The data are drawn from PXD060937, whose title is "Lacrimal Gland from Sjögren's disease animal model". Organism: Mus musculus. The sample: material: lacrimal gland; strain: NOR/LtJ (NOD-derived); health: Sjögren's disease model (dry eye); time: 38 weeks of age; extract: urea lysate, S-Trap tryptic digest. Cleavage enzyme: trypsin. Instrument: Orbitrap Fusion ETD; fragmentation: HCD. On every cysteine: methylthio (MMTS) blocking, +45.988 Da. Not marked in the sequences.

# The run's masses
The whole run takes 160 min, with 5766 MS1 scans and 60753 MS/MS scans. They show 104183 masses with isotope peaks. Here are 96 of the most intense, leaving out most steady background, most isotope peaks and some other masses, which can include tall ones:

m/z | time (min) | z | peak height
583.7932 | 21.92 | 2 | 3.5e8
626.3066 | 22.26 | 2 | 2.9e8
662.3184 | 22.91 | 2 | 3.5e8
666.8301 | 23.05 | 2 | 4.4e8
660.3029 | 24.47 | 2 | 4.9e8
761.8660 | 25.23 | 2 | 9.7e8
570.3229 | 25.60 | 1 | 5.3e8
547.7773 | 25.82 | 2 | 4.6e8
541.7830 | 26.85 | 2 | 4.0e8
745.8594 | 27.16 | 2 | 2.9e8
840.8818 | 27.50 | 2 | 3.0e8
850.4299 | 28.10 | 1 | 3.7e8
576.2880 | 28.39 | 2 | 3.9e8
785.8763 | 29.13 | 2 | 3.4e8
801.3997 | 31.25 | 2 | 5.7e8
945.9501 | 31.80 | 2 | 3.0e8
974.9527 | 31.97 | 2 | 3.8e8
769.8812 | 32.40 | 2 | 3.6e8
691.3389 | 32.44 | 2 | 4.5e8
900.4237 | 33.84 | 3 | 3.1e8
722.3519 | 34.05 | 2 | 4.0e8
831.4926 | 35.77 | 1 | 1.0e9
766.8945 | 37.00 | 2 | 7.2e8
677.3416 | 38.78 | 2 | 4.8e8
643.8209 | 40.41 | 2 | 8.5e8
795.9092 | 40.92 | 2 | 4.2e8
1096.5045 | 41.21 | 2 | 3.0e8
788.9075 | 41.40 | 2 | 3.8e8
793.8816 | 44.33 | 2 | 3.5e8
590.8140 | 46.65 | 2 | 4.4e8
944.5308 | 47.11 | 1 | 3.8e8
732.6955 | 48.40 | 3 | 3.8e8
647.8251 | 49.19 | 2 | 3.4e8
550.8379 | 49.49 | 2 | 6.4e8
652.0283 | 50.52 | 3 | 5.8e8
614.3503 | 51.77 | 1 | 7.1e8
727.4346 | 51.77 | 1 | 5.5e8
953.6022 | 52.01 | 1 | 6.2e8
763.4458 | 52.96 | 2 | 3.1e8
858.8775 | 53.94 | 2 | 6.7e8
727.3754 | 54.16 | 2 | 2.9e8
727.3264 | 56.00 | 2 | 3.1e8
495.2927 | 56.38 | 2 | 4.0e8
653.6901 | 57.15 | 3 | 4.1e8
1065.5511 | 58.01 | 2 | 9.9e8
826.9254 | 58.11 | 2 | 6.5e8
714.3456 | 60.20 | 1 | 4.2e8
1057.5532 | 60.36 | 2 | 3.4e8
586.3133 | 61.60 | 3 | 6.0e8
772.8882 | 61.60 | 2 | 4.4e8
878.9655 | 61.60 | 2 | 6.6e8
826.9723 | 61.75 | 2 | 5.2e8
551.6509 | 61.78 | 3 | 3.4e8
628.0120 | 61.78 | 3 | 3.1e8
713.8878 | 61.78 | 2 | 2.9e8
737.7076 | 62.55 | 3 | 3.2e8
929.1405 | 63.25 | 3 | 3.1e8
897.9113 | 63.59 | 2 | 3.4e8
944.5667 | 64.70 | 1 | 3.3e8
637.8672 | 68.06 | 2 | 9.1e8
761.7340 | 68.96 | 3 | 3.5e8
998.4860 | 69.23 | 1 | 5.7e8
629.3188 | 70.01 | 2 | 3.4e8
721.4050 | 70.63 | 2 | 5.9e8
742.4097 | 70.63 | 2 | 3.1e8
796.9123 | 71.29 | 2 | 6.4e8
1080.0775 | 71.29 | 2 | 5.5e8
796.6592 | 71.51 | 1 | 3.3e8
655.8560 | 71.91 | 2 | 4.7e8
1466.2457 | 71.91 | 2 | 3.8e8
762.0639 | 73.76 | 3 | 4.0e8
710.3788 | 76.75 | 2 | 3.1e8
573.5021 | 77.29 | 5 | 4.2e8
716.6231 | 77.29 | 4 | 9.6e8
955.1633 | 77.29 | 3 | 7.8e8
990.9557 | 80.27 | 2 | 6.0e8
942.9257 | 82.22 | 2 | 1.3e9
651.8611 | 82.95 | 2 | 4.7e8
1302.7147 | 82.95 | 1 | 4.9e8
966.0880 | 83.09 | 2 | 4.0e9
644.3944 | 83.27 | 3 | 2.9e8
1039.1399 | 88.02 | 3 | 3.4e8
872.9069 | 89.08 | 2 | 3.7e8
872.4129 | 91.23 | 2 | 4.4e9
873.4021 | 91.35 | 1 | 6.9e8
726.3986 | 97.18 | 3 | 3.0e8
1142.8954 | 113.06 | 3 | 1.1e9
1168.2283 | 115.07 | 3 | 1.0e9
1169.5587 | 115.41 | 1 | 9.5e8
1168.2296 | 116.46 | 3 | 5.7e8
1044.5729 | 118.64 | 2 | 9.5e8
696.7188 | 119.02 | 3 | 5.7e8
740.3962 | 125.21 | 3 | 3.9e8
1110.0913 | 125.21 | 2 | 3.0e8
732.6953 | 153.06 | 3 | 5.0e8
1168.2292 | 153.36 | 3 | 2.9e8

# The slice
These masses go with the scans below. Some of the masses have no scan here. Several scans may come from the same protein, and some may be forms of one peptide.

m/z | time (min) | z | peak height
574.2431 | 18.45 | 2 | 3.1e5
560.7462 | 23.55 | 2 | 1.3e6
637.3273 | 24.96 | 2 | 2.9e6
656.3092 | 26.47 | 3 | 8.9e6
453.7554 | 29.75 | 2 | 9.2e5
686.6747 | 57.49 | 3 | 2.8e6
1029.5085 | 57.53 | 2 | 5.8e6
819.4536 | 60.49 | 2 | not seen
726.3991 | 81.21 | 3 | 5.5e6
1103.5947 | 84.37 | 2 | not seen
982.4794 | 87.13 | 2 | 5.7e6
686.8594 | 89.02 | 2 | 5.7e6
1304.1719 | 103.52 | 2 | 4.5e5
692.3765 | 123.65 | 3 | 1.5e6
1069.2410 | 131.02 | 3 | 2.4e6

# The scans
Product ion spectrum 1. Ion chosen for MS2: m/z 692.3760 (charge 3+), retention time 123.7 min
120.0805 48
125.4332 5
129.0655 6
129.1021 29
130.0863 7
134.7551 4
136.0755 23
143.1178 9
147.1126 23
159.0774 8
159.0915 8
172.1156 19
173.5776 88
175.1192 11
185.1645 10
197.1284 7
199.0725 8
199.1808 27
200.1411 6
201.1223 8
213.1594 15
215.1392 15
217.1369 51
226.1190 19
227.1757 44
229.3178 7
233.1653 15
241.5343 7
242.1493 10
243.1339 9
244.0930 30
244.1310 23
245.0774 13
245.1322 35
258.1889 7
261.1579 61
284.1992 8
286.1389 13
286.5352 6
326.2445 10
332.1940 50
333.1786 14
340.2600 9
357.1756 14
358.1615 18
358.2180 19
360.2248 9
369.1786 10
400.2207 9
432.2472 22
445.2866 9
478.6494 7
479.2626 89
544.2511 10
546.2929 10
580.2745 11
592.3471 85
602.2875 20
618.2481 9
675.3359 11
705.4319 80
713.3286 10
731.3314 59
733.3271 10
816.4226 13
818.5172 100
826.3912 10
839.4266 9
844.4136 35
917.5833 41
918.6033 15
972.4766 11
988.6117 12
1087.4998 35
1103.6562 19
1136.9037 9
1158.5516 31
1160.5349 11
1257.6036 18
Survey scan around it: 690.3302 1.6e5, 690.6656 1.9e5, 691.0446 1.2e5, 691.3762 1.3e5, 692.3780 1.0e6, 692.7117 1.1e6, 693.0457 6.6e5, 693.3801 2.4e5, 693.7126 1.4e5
Possible sequences: {"MLLEDELQDAVLLLFANK": "almost certain, 99%"}
Fragment assignments: {"Imm-F": 120.0805, "y1-18": 129.1021, "y1-17": 130.0863, "y1": 147.1126, "internal VL-28": 185.1645, "internal LL-28": 199.1808, "internal VL": 213.1594, "internal LE-28": 215.1392, "a2": 217.1369, "internal LL": 227.1757, "internal LQ": 242.1493, "internal LE": 243.1339, "internal QD": 244.0930, "y2-17": 244.1310, "internal ED": 245.0774, "b2": 245.1322, "y2": 261.1579, "internal AVL": 284.1992, "internal DAV": 286.1389, "internal VLL": 326.2445, "y3": 332.1940, "internal LLL": 340.2600, "internal LQD": 357.1756, "internal LED": 358.1615, "b3": 358.2180, "y4": 479.2626, "y5": 592.3471, "b5": 602.2875, "y6": 705.4319, "b6-18": 713.3286, "b6": 731.3314, "a7": 816.4226, "y7": 818.5172, "b7": 844.4136, "y8": 917.5833, "b8": 972.4766, "y9": 988.6117, "b9": 1087.4998, "y10": 1103.6562, "b10": 1158.5516, "b11": 1257.6036}

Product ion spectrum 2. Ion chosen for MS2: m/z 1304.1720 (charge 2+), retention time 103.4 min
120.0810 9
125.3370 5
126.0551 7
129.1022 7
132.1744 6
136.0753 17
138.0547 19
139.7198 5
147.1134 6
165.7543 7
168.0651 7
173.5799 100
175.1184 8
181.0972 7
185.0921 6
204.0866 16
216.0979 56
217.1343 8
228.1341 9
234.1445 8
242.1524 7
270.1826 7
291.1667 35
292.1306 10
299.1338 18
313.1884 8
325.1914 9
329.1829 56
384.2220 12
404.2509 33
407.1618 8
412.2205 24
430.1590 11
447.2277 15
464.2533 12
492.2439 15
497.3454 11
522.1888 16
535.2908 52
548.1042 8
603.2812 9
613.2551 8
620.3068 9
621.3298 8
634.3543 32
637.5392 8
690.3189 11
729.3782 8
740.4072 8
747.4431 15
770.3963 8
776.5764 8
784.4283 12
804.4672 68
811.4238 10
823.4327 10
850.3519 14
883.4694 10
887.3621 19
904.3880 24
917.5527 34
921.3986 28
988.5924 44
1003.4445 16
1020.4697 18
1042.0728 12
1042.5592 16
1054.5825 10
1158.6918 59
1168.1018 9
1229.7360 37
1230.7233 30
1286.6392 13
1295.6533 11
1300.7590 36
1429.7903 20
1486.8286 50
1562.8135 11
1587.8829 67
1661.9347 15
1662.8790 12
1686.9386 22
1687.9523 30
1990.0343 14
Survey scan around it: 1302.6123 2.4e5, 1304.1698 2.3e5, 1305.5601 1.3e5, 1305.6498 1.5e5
Possible sequences: {"TNLYQDDAVTGEAAGLALGLVMLGSK": "almost certain, 99%"}
Fragment assignments: {"y1-18": 129.1022, "Imm-Y": 136.0753, "y1": 147.1134, "b2": 216.0979, "internal NL": 228.1341, "y2": 234.1445, "internal AGL": 242.1524, "internal GLV": 270.1826, "y3": 291.1667, "internal YQ": 292.1306, "internal AAGL": 313.1884, "b3": 329.1829, "y4": 404.2509, "internal QDDA": 430.1590, "a4": 464.2533, "b4": 492.2439, "y5": 535.2908, "b5-17": 603.2812, "b5": 620.3068, "y6": 634.3543, "y7": 747.4431, "y8": 804.4672, "b7": 850.3519, "y9": 917.5527, "b8": 921.3986, "y10": 988.5924, "b9-17": 1003.4445, "b9": 1020.4697, "y12": 1158.6918, "y13": 1229.7360, "p-17^2": 1295.6533, "y14": 1300.7590, "y15": 1429.7903, "y16": 1486.8286, "y17": 1587.8829, "y18": 1686.9386, "y18 isotope": 1687.9523}

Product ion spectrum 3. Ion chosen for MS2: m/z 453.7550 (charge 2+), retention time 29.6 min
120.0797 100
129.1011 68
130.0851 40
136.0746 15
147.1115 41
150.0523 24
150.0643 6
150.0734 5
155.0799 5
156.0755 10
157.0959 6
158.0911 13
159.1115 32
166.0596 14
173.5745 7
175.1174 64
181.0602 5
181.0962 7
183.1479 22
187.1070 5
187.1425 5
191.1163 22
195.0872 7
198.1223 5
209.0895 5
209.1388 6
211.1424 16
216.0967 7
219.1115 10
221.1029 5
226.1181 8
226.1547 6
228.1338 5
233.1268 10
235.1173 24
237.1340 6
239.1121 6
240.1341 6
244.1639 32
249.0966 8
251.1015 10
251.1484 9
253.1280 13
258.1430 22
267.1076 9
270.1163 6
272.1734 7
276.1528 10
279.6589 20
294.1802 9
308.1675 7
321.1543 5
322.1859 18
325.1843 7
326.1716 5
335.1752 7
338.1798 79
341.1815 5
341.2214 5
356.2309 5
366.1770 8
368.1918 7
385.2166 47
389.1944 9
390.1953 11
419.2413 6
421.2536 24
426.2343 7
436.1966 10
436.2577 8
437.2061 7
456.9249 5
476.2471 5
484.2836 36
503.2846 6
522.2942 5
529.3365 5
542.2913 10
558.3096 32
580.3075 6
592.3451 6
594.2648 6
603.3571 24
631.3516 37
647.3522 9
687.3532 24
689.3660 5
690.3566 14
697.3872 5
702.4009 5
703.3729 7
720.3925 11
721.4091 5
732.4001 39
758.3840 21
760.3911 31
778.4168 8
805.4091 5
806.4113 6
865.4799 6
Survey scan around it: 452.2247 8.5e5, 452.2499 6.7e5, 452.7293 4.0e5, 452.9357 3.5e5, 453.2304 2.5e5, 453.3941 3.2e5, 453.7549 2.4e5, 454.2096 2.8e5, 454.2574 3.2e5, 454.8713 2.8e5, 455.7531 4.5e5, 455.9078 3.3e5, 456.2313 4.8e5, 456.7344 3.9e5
Possible sequences: {"RLDVFEK": "about even, 55%"}
Fragment assignments: {"Imm-F": 120.0797, "y1-18": 129.1011, "y1-17": 130.0851, "y1": 147.1115, "y2-18": 258.1430, "y2": 276.1528, "b3-17": 368.1918, "b3": 385.2166, "b4": 484.2836, "a5": 603.3571, "b5": 631.3516, "a6": 732.4001, "b6": 760.3911}

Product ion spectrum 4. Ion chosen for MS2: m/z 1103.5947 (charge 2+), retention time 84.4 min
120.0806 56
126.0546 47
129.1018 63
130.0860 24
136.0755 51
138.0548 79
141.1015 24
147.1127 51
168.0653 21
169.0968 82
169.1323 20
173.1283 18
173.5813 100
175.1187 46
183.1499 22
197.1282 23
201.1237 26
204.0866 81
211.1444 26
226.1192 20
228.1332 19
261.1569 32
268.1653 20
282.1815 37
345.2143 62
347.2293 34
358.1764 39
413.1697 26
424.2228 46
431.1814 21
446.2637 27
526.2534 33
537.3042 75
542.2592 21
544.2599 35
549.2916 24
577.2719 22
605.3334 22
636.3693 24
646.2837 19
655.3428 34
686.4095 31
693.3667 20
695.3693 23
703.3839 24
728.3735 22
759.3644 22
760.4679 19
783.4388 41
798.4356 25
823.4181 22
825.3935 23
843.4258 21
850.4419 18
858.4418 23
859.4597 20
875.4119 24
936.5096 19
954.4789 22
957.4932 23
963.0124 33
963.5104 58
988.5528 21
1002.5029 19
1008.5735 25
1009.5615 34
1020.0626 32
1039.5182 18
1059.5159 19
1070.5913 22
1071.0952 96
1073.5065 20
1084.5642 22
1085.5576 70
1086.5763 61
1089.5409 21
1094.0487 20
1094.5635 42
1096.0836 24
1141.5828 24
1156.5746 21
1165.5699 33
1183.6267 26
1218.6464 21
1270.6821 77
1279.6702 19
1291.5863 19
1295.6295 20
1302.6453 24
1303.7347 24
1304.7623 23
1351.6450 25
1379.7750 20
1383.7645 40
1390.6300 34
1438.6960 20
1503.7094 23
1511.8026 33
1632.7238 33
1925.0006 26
Possible sequences: {"PALPSTQQLSVDSVFVLYNK": "almost certain, 99%"}
Fragment assignments: {"Imm-F": 120.0806, "y1-18": 129.1018, "y1-17": 130.0860, "Imm-Y": 136.0755, "a2": 141.1015, "y1": 147.1127, "b2": 169.0968, "y2": 261.1569, "b3": 282.1815, "y3": 424.2228, "y4": 537.3042, "internal PSTQQ": 542.2592, "y5": 636.3693, "internal PSTQQL": 655.3428, "b7": 695.3693, "y6": 783.4388, "b8": 823.4181, "b9": 936.5096, "y17-17^2": 954.4789, "y17^2": 963.0124, "y17^2 isotope": 963.5104, "y9": 1084.5642, "y10": 1183.6267, "y11": 1270.6821, "y12": 1383.7645, "y13": 1511.8026, "y17": 1925.0006}

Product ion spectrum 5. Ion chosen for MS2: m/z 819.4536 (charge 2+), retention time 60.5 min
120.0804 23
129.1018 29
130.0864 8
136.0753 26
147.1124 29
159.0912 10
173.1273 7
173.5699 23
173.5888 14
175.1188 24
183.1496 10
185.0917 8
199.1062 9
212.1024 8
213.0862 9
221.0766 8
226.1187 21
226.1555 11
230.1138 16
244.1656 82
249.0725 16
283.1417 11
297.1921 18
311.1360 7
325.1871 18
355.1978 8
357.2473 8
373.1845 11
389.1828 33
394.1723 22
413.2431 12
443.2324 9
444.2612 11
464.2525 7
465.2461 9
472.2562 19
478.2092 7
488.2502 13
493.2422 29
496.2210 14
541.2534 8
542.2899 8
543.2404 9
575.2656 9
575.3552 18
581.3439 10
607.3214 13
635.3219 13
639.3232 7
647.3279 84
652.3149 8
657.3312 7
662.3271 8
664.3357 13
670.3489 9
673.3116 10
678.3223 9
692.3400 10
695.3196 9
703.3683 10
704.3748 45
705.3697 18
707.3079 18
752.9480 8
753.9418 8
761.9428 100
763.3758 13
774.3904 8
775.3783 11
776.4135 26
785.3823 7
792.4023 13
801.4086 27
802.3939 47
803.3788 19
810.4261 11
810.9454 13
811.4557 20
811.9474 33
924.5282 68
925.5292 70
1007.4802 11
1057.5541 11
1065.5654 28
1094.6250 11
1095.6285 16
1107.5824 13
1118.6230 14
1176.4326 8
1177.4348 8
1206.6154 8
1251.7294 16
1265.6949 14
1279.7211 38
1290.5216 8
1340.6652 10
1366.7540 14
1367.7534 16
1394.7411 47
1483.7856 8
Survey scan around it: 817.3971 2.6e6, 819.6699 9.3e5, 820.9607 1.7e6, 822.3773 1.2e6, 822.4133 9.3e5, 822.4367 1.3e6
Possible sequences: {"DPVLRPGVLGNFEPK": "almost certain, 99%"}
Fragment assignments: {"Imm-F": 120.0804, "y1-18": 129.1018, "y1-17": 130.0864, "y1": 147.1124, "a2": 185.0917, "b2": 213.0862, "y2-18": 226.1555, "y2": 244.1656, "y3-18": 355.1978, "b5": 581.3439, "y14^2": 761.9428, "p-17^2": 810.9454, "y10": 1057.5541, "b11": 1118.6230, "b12": 1265.6949, "b13": 1394.7411}

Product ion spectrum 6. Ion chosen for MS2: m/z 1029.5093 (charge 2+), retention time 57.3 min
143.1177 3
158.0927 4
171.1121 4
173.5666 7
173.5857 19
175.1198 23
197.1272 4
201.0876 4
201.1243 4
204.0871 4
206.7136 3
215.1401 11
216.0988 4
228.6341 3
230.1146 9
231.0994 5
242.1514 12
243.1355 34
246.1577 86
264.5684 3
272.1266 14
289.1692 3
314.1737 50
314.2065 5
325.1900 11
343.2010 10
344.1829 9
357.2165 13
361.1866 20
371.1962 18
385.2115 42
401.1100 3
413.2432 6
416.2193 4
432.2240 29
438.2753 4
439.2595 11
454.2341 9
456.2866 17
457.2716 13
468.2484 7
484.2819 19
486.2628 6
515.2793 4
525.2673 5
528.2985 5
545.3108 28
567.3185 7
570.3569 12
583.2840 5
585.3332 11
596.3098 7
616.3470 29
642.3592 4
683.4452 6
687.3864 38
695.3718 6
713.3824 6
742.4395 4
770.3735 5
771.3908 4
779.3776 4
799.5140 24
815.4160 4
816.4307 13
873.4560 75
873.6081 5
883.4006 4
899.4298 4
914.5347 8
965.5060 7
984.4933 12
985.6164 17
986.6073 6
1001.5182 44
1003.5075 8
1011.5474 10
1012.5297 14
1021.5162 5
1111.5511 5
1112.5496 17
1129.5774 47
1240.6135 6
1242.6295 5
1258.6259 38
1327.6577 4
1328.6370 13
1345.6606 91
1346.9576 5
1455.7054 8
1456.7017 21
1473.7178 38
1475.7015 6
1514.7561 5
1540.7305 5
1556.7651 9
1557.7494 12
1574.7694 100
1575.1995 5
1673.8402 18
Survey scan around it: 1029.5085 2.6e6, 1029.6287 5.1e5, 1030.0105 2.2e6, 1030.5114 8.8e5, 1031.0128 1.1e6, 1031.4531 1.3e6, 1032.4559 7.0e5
Possible sequences: {"LEAAVTQSEQQGEAALADAR": "almost certain, 99%"}
Fragment assignments: {"y1-17": 158.0927, "y1": 175.1198, "internal EA": 201.0876, "internal VT": 201.1243, "a2": 215.1401, "internal QS": 216.0988, "internal TQ": 230.1146, "internal AAV": 242.1514, "b2": 243.1355, "y2": 246.1577, "internal EAA": 272.1266, "b3": 314.1737, "internal AAVT": 343.2010, "a4": 357.2165, "y3": 361.1866, "internal EAAV": 371.1962, "b4": 385.2115, "internal VTQS": 416.2193, "y4": 432.2240, "a5": 456.2866, "b5": 484.2819, "y5": 545.3108, "b6-18": 567.3185, "b6": 585.3332, "y6": 616.3470, "y7": 687.3864, "b7-18": 695.3718, "b7": 713.3824, "y15-17^2": 779.3776, "y8": 816.4307, "y9": 873.4560, "y18-18^2": 899.4298, "y10-17": 984.4933, "y10": 1001.5182, "y11-18": 1111.5511, "y11-17": 1112.5496, "y11": 1129.5774, "y12-18": 1240.6135, "b12": 1242.6295, "y12": 1258.6259, "y13-18": 1327.6577, "y13-17": 1328.6370, "y13": 1345.6606, "y14-18": 1455.7054, "y14-17": 1456.7017, "y14": 1473.7178, "y15-18": 1556.7651, "y15-17": 1557.7494, "y15": 1574.7694, "y16": 1673.8402}

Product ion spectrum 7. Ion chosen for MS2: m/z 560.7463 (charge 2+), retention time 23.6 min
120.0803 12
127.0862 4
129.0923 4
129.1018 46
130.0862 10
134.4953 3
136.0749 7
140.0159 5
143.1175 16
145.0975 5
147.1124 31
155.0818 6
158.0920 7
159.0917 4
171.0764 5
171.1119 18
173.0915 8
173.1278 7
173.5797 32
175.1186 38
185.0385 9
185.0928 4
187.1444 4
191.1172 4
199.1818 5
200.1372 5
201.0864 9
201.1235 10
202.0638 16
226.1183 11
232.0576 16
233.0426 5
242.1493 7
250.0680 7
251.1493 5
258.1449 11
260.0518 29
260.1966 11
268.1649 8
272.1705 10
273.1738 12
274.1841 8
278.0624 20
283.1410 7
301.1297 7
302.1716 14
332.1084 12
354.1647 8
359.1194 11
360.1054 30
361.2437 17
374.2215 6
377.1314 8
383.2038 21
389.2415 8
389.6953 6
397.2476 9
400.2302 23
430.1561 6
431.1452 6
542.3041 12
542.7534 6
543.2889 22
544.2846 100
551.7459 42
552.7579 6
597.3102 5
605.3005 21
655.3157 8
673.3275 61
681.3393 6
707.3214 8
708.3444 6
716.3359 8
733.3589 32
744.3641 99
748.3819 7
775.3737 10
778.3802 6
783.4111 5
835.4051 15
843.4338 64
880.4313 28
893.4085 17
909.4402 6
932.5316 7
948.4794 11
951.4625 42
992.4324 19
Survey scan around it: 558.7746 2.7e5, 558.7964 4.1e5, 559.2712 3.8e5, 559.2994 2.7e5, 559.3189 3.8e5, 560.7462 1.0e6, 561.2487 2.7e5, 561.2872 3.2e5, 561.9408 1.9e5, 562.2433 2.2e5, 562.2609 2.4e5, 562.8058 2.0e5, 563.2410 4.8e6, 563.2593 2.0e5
Possible sequences: {"QCVAEGSPQR": "almost certain, 99%"}
Fragment assignments: {"y1-17": 158.0920, "internal AE-28": 173.0915, "y1": 175.1186, "internal SP": 185.0928, "internal AE": 201.0864, "internal PQ": 226.1183, "a2": 250.0680, "b2-18": 260.0518, "b2": 278.0624, "b3-18": 359.1194, "b3-17": 360.1054, "b3": 377.1314, "y3-17": 383.2038, "y3": 400.2302, "b4-18": 430.1561, "b4-17": 431.1452, "y5": 544.2846, "p-18^2": 551.7459, "y6-18": 655.3157, "y6": 673.3275, "y7": 744.3641, "y8": 843.4338, "y9": 992.4324}
Likely interfering peptide: AVAFQNSQTR (2+), giving b2 171.1119, b3 242.1493, y5 605.3005, y6 733.3589, y7 880.4313, y8 951.4625

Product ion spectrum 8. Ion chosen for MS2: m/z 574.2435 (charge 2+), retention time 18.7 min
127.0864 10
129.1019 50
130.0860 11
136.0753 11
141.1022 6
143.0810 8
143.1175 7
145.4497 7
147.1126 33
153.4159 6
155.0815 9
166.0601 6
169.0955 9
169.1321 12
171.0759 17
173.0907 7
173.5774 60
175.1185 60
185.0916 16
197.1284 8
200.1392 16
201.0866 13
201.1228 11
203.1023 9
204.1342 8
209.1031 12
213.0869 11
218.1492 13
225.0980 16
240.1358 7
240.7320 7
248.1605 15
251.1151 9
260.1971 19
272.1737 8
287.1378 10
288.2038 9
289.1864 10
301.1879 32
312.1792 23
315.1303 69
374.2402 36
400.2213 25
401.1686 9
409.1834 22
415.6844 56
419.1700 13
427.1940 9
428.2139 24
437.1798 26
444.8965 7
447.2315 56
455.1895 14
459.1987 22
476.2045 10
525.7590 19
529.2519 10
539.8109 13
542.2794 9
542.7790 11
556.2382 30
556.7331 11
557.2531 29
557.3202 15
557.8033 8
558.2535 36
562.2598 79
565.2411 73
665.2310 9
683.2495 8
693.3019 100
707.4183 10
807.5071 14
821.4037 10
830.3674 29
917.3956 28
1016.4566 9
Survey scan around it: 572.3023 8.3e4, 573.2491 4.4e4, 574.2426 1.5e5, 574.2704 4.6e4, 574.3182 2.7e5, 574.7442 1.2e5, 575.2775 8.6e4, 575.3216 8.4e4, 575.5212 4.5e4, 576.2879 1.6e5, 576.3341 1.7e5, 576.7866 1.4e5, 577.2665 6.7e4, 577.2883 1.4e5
Possible sequences: {"ETSHMDGTNR": "almost certain, 99%"}
Fragment assignments: {"y1": 175.1185, "a2": 203.1023, "b2-18": 213.0869, "y7^2": 415.6844, "a4": 427.1940, "b4-18": 437.1798, "y4": 447.2315, "b4": 455.1895, "y8^2": 459.1987, "y5": 562.2598, "p-18^2": 565.2411, "b6-18": 683.2495, "y6": 693.3019, "y7": 830.3674, "y8": 917.3956}

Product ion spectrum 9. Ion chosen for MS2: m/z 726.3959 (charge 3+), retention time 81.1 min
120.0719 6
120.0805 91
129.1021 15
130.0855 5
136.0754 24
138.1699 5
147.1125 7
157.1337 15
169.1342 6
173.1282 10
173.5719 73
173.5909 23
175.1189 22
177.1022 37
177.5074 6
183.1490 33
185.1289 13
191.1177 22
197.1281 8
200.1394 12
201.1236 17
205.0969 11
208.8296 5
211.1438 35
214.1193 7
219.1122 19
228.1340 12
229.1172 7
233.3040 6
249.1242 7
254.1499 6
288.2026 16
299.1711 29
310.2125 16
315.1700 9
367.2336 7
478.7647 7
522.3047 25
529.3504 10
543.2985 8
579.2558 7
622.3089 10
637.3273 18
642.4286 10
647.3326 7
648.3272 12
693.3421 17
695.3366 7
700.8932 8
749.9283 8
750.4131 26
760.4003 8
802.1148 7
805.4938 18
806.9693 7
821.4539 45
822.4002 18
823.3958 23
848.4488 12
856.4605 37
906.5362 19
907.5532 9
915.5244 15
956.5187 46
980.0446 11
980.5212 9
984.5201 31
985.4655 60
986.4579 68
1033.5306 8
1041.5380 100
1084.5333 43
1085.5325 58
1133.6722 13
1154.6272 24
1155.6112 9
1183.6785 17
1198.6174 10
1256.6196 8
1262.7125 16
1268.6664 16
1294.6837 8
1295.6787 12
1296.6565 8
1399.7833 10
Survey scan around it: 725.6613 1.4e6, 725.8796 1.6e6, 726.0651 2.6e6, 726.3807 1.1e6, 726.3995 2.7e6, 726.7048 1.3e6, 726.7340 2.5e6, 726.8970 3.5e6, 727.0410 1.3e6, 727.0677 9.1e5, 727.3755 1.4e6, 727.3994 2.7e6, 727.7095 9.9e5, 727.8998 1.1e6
Possible sequences: {"AFEAFLSN[Deamidated]IVKPVASDIQAR": "less likely, 30%", "AFEAFLSNIVKPVASDIQAR isolated at M+1": "less likely, 10%"}
Fragment assignments, taking the likeliest candidate: {"Imm-F": 120.0805, "y1": 175.1189, "a2": 191.1177, "b2": 219.1122, "y9^2": 478.7647, "b13-17^2": 700.8932, "y14^2": 749.9283, "y7": 760.4003, "y17^2": 915.5244, "y9": 956.5187, "y18^2": 980.0446, "y11": 1183.6785, "b13-18": 1399.7833}

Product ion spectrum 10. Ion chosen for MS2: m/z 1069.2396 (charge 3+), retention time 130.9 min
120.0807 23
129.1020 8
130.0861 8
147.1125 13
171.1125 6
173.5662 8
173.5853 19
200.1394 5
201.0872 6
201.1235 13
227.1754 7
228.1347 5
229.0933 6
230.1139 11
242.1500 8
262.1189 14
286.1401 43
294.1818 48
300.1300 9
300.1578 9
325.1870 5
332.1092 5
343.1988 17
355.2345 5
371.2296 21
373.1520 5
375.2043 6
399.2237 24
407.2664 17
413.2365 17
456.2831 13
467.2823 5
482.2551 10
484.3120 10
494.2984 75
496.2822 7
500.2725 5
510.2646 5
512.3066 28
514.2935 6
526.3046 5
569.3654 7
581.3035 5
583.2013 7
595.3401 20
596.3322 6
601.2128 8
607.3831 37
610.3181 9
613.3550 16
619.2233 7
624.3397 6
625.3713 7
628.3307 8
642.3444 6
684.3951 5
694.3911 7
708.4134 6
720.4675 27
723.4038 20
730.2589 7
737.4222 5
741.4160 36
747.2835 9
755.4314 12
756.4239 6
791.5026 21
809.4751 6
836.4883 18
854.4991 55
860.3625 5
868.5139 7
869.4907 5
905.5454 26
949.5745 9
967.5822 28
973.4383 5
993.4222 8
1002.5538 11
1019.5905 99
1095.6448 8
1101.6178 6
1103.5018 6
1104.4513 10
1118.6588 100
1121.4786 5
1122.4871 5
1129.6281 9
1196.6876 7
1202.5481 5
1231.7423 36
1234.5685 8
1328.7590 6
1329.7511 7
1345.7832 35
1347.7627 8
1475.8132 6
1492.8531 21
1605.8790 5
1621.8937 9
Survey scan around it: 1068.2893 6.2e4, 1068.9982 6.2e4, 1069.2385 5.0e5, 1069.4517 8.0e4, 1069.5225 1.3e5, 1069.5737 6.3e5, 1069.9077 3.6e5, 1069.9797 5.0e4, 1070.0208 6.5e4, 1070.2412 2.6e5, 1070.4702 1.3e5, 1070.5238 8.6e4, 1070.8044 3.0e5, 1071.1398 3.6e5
Possible sequences: {"VADILTQLLQTDDSAEFNLVNNALLSIFK": "almost certain, 99%"}
Fragment assignments: {"Imm-F": 120.0807, "y1-18": 129.1020, "y1-17": 130.0861, "y1": 147.1125, "b2": 171.1125, "internal NL-28": 200.1394, "internal AE": 201.0872, "internal LS": 201.1235, "internal IL": 227.1754, "internal NL": 228.1347, "internal NN": 229.0933, "internal TQ": 230.1139, "internal QL": 242.1500, "internal FN": 262.1189, "b3": 286.1401, "y2": 294.1818, "internal NNA": 300.1300, "internal ADI": 300.1578, "internal LTQ-18": 325.1870, "internal TDD": 332.1092, "internal LTQ": 343.1988, "internal QLL": 355.2345, "a4": 371.2296, "internal FNL": 375.2043, "b4": 399.2237, "y3": 407.2664, "internal ADIL": 413.2365, "internal ILTQ": 456.2831, "a5": 484.3120, "y4": 494.2984, "b5": 512.3066, "b6-18": 595.3401, "y5": 607.3831, "b6": 613.3550, "y6": 720.4675, "b7-18": 723.4038, "b7": 741.4160, "y7": 791.5026, "b8-18": 836.4883, "b8": 854.4991, "y8": 905.5454, "b9-18": 949.5745, "b9": 967.5822, "y9-17": 1002.5538, "y9": 1019.5905, "b10": 1095.6448, "y10": 1118.6588, "b11": 1196.6876, "y11": 1231.7423, "y12-17": 1328.7590, "y12-17 isotope": 1329.7511, "y12": 1345.7832, "y13": 1492.8531, "y14": 1621.8937}

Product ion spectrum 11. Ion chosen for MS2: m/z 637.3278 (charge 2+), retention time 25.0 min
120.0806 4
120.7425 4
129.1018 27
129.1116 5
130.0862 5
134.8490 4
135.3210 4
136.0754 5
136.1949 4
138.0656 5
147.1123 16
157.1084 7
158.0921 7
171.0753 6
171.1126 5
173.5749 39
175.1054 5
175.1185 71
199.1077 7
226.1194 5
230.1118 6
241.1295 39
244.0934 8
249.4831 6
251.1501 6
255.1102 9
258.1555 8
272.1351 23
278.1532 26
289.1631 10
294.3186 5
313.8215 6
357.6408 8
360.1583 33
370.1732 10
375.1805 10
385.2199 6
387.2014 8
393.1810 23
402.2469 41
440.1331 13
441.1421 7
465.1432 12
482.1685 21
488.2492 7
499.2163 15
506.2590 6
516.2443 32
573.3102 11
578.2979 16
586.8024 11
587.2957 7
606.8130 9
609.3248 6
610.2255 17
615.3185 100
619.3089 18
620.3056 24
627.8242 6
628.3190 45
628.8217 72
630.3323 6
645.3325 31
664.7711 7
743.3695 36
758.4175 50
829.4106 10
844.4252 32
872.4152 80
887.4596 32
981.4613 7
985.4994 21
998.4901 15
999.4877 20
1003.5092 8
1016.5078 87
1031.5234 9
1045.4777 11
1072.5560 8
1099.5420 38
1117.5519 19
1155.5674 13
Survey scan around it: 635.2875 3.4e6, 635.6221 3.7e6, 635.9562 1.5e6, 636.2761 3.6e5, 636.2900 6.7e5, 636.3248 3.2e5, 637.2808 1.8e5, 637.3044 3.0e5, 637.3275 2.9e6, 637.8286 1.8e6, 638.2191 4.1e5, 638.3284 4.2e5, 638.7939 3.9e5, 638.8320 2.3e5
Possible sequences: {"TREEINELNR": "almost certain, 99%"}
Fragment assignments: {"y1-18": 157.1084, "y1-17": 158.0921, "y1": 175.1185, "b2-17": 241.1295, "internal NE": 244.0934, "b2": 258.1555, "y2-17": 272.1351, "y2": 289.1631, "b3-17": 370.1732, "y3-17": 385.2199, "b3": 387.2014, "y3": 402.2469, "a4": 488.2492, "b4-17": 499.2163, "b4": 516.2443, "y9-17^2": 578.2979, "y9^2": 586.8024, "p-18^2": 628.3190, "p-17^2": 628.8217, "y5": 645.3325, "b6": 743.3695, "y6": 758.4175, "b7": 872.4152, "y7": 887.4596, "b8": 985.4994, "y8-18": 998.4901, "y8-17": 999.4877, "y8": 1016.5078, "b9": 1099.5420, "y9-17": 1155.5674}

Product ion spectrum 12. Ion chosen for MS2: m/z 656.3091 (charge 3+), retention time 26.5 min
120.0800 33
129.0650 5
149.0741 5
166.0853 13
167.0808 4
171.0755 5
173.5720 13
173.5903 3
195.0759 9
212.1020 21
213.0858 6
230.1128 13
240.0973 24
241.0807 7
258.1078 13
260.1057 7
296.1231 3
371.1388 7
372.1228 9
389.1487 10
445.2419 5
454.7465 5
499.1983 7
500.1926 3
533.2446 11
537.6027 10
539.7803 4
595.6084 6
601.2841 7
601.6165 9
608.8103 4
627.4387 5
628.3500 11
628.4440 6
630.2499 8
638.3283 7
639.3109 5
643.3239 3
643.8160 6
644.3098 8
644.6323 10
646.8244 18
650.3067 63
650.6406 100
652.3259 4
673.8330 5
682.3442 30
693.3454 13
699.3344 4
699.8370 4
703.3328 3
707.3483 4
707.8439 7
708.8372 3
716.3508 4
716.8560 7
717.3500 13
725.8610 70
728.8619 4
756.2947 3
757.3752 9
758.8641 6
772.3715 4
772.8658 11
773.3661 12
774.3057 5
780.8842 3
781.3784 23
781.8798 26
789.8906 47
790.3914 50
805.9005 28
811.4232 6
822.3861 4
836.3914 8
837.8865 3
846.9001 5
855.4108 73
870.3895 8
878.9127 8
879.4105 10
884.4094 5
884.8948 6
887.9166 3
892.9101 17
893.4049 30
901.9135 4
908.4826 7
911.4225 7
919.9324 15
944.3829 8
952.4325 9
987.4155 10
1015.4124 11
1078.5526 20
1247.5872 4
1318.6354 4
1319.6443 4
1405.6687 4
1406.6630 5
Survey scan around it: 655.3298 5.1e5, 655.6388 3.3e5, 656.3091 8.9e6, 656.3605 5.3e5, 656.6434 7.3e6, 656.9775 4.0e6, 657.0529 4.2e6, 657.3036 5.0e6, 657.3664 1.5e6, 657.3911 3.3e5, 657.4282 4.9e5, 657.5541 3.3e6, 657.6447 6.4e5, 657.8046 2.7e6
Possible sequences: {"QEMEEKGSSMTDGTPLVK": "about even, 60%"}
Fragment assignments: {"a2": 230.1128, "b2-18": 240.0973, "b2-17": 241.0807, "b2": 258.1078, "b3-18": 371.1388, "b3-17": 372.1228, "b3": 389.1487, "p-18^3": 650.3067, "p-17^3": 650.6406, "y13-17^2": 652.3259, "y14-18^2": 716.3508, "y14-17^2": 716.8560, "b14^2": 756.2947, "y15-18^2": 780.8842, "y15-17^2": 781.3784, "y15-17^2 isotope": 781.8798, "y15^2": 789.8906, "y15^2 isotope": 790.3914, "y16-17^2": 846.9001, "y16^2": 855.4108, "b17-18^2": 901.9135, "y17-17^2": 911.4225, "y17^2": 919.9324}

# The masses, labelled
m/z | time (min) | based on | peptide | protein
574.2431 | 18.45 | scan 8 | ETSHMDGTNR | Nid1
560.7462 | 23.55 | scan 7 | QCVAEGSPQR | Nid1
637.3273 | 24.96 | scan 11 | TREEINELNR | Krt81 (or a close relative), a contaminant
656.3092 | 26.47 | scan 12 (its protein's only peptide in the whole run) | QEMEEKGSSMTDGTPLVK (uncertain) | Ift57, if the peptide is right (rests on one peptide)
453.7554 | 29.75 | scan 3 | RLDVFEK (uncertain) | Psmd1, if the peptide is right
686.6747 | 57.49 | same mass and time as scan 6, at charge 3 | LEAAVTQSEQQGEAALADAR | Krt81 (or a close relative), a contaminant
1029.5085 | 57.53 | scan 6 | LEAAVTQSEQQGEAALADAR | Krt81 (or a close relative), a contaminant
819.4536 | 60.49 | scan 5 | DPVLRPGVLGNFEPK | Galnt7
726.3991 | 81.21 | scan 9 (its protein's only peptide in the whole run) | AFEAFLSN[Deamidated]IVKPVASDIQAR (only a guess) | Fndc3a, if the peptide is right (rests on one peptide)
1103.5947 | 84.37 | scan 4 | PALPSTQQLSVDSVFVLYNK | Nid1
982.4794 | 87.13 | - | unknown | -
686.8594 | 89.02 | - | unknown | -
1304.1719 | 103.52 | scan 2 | TNLYQDDAVTGEAAGLALGLVMLGSK | Psmd1
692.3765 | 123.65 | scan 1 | MLLEDELQDAVLLLFANK | Arf4
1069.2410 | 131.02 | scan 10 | VADILTQLLQTDDSAEFNLVNNALLSIFK | Api5

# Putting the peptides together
- Scans 4, 7 and 8: 3 peptides of Nidogen-1 (Nid1, P10493). These scans cover residues 422-431, 623-642 and 1089-1098 of its 1245 residues.
- Scans 6 and 11: 2 peptides of Keratin, type II cuticular Hb1 (Krt81, Q9ERE2), a common contaminant. These scans cover residues 318-327 and 346-365 of its 481 residues. Each could also come from a close relative.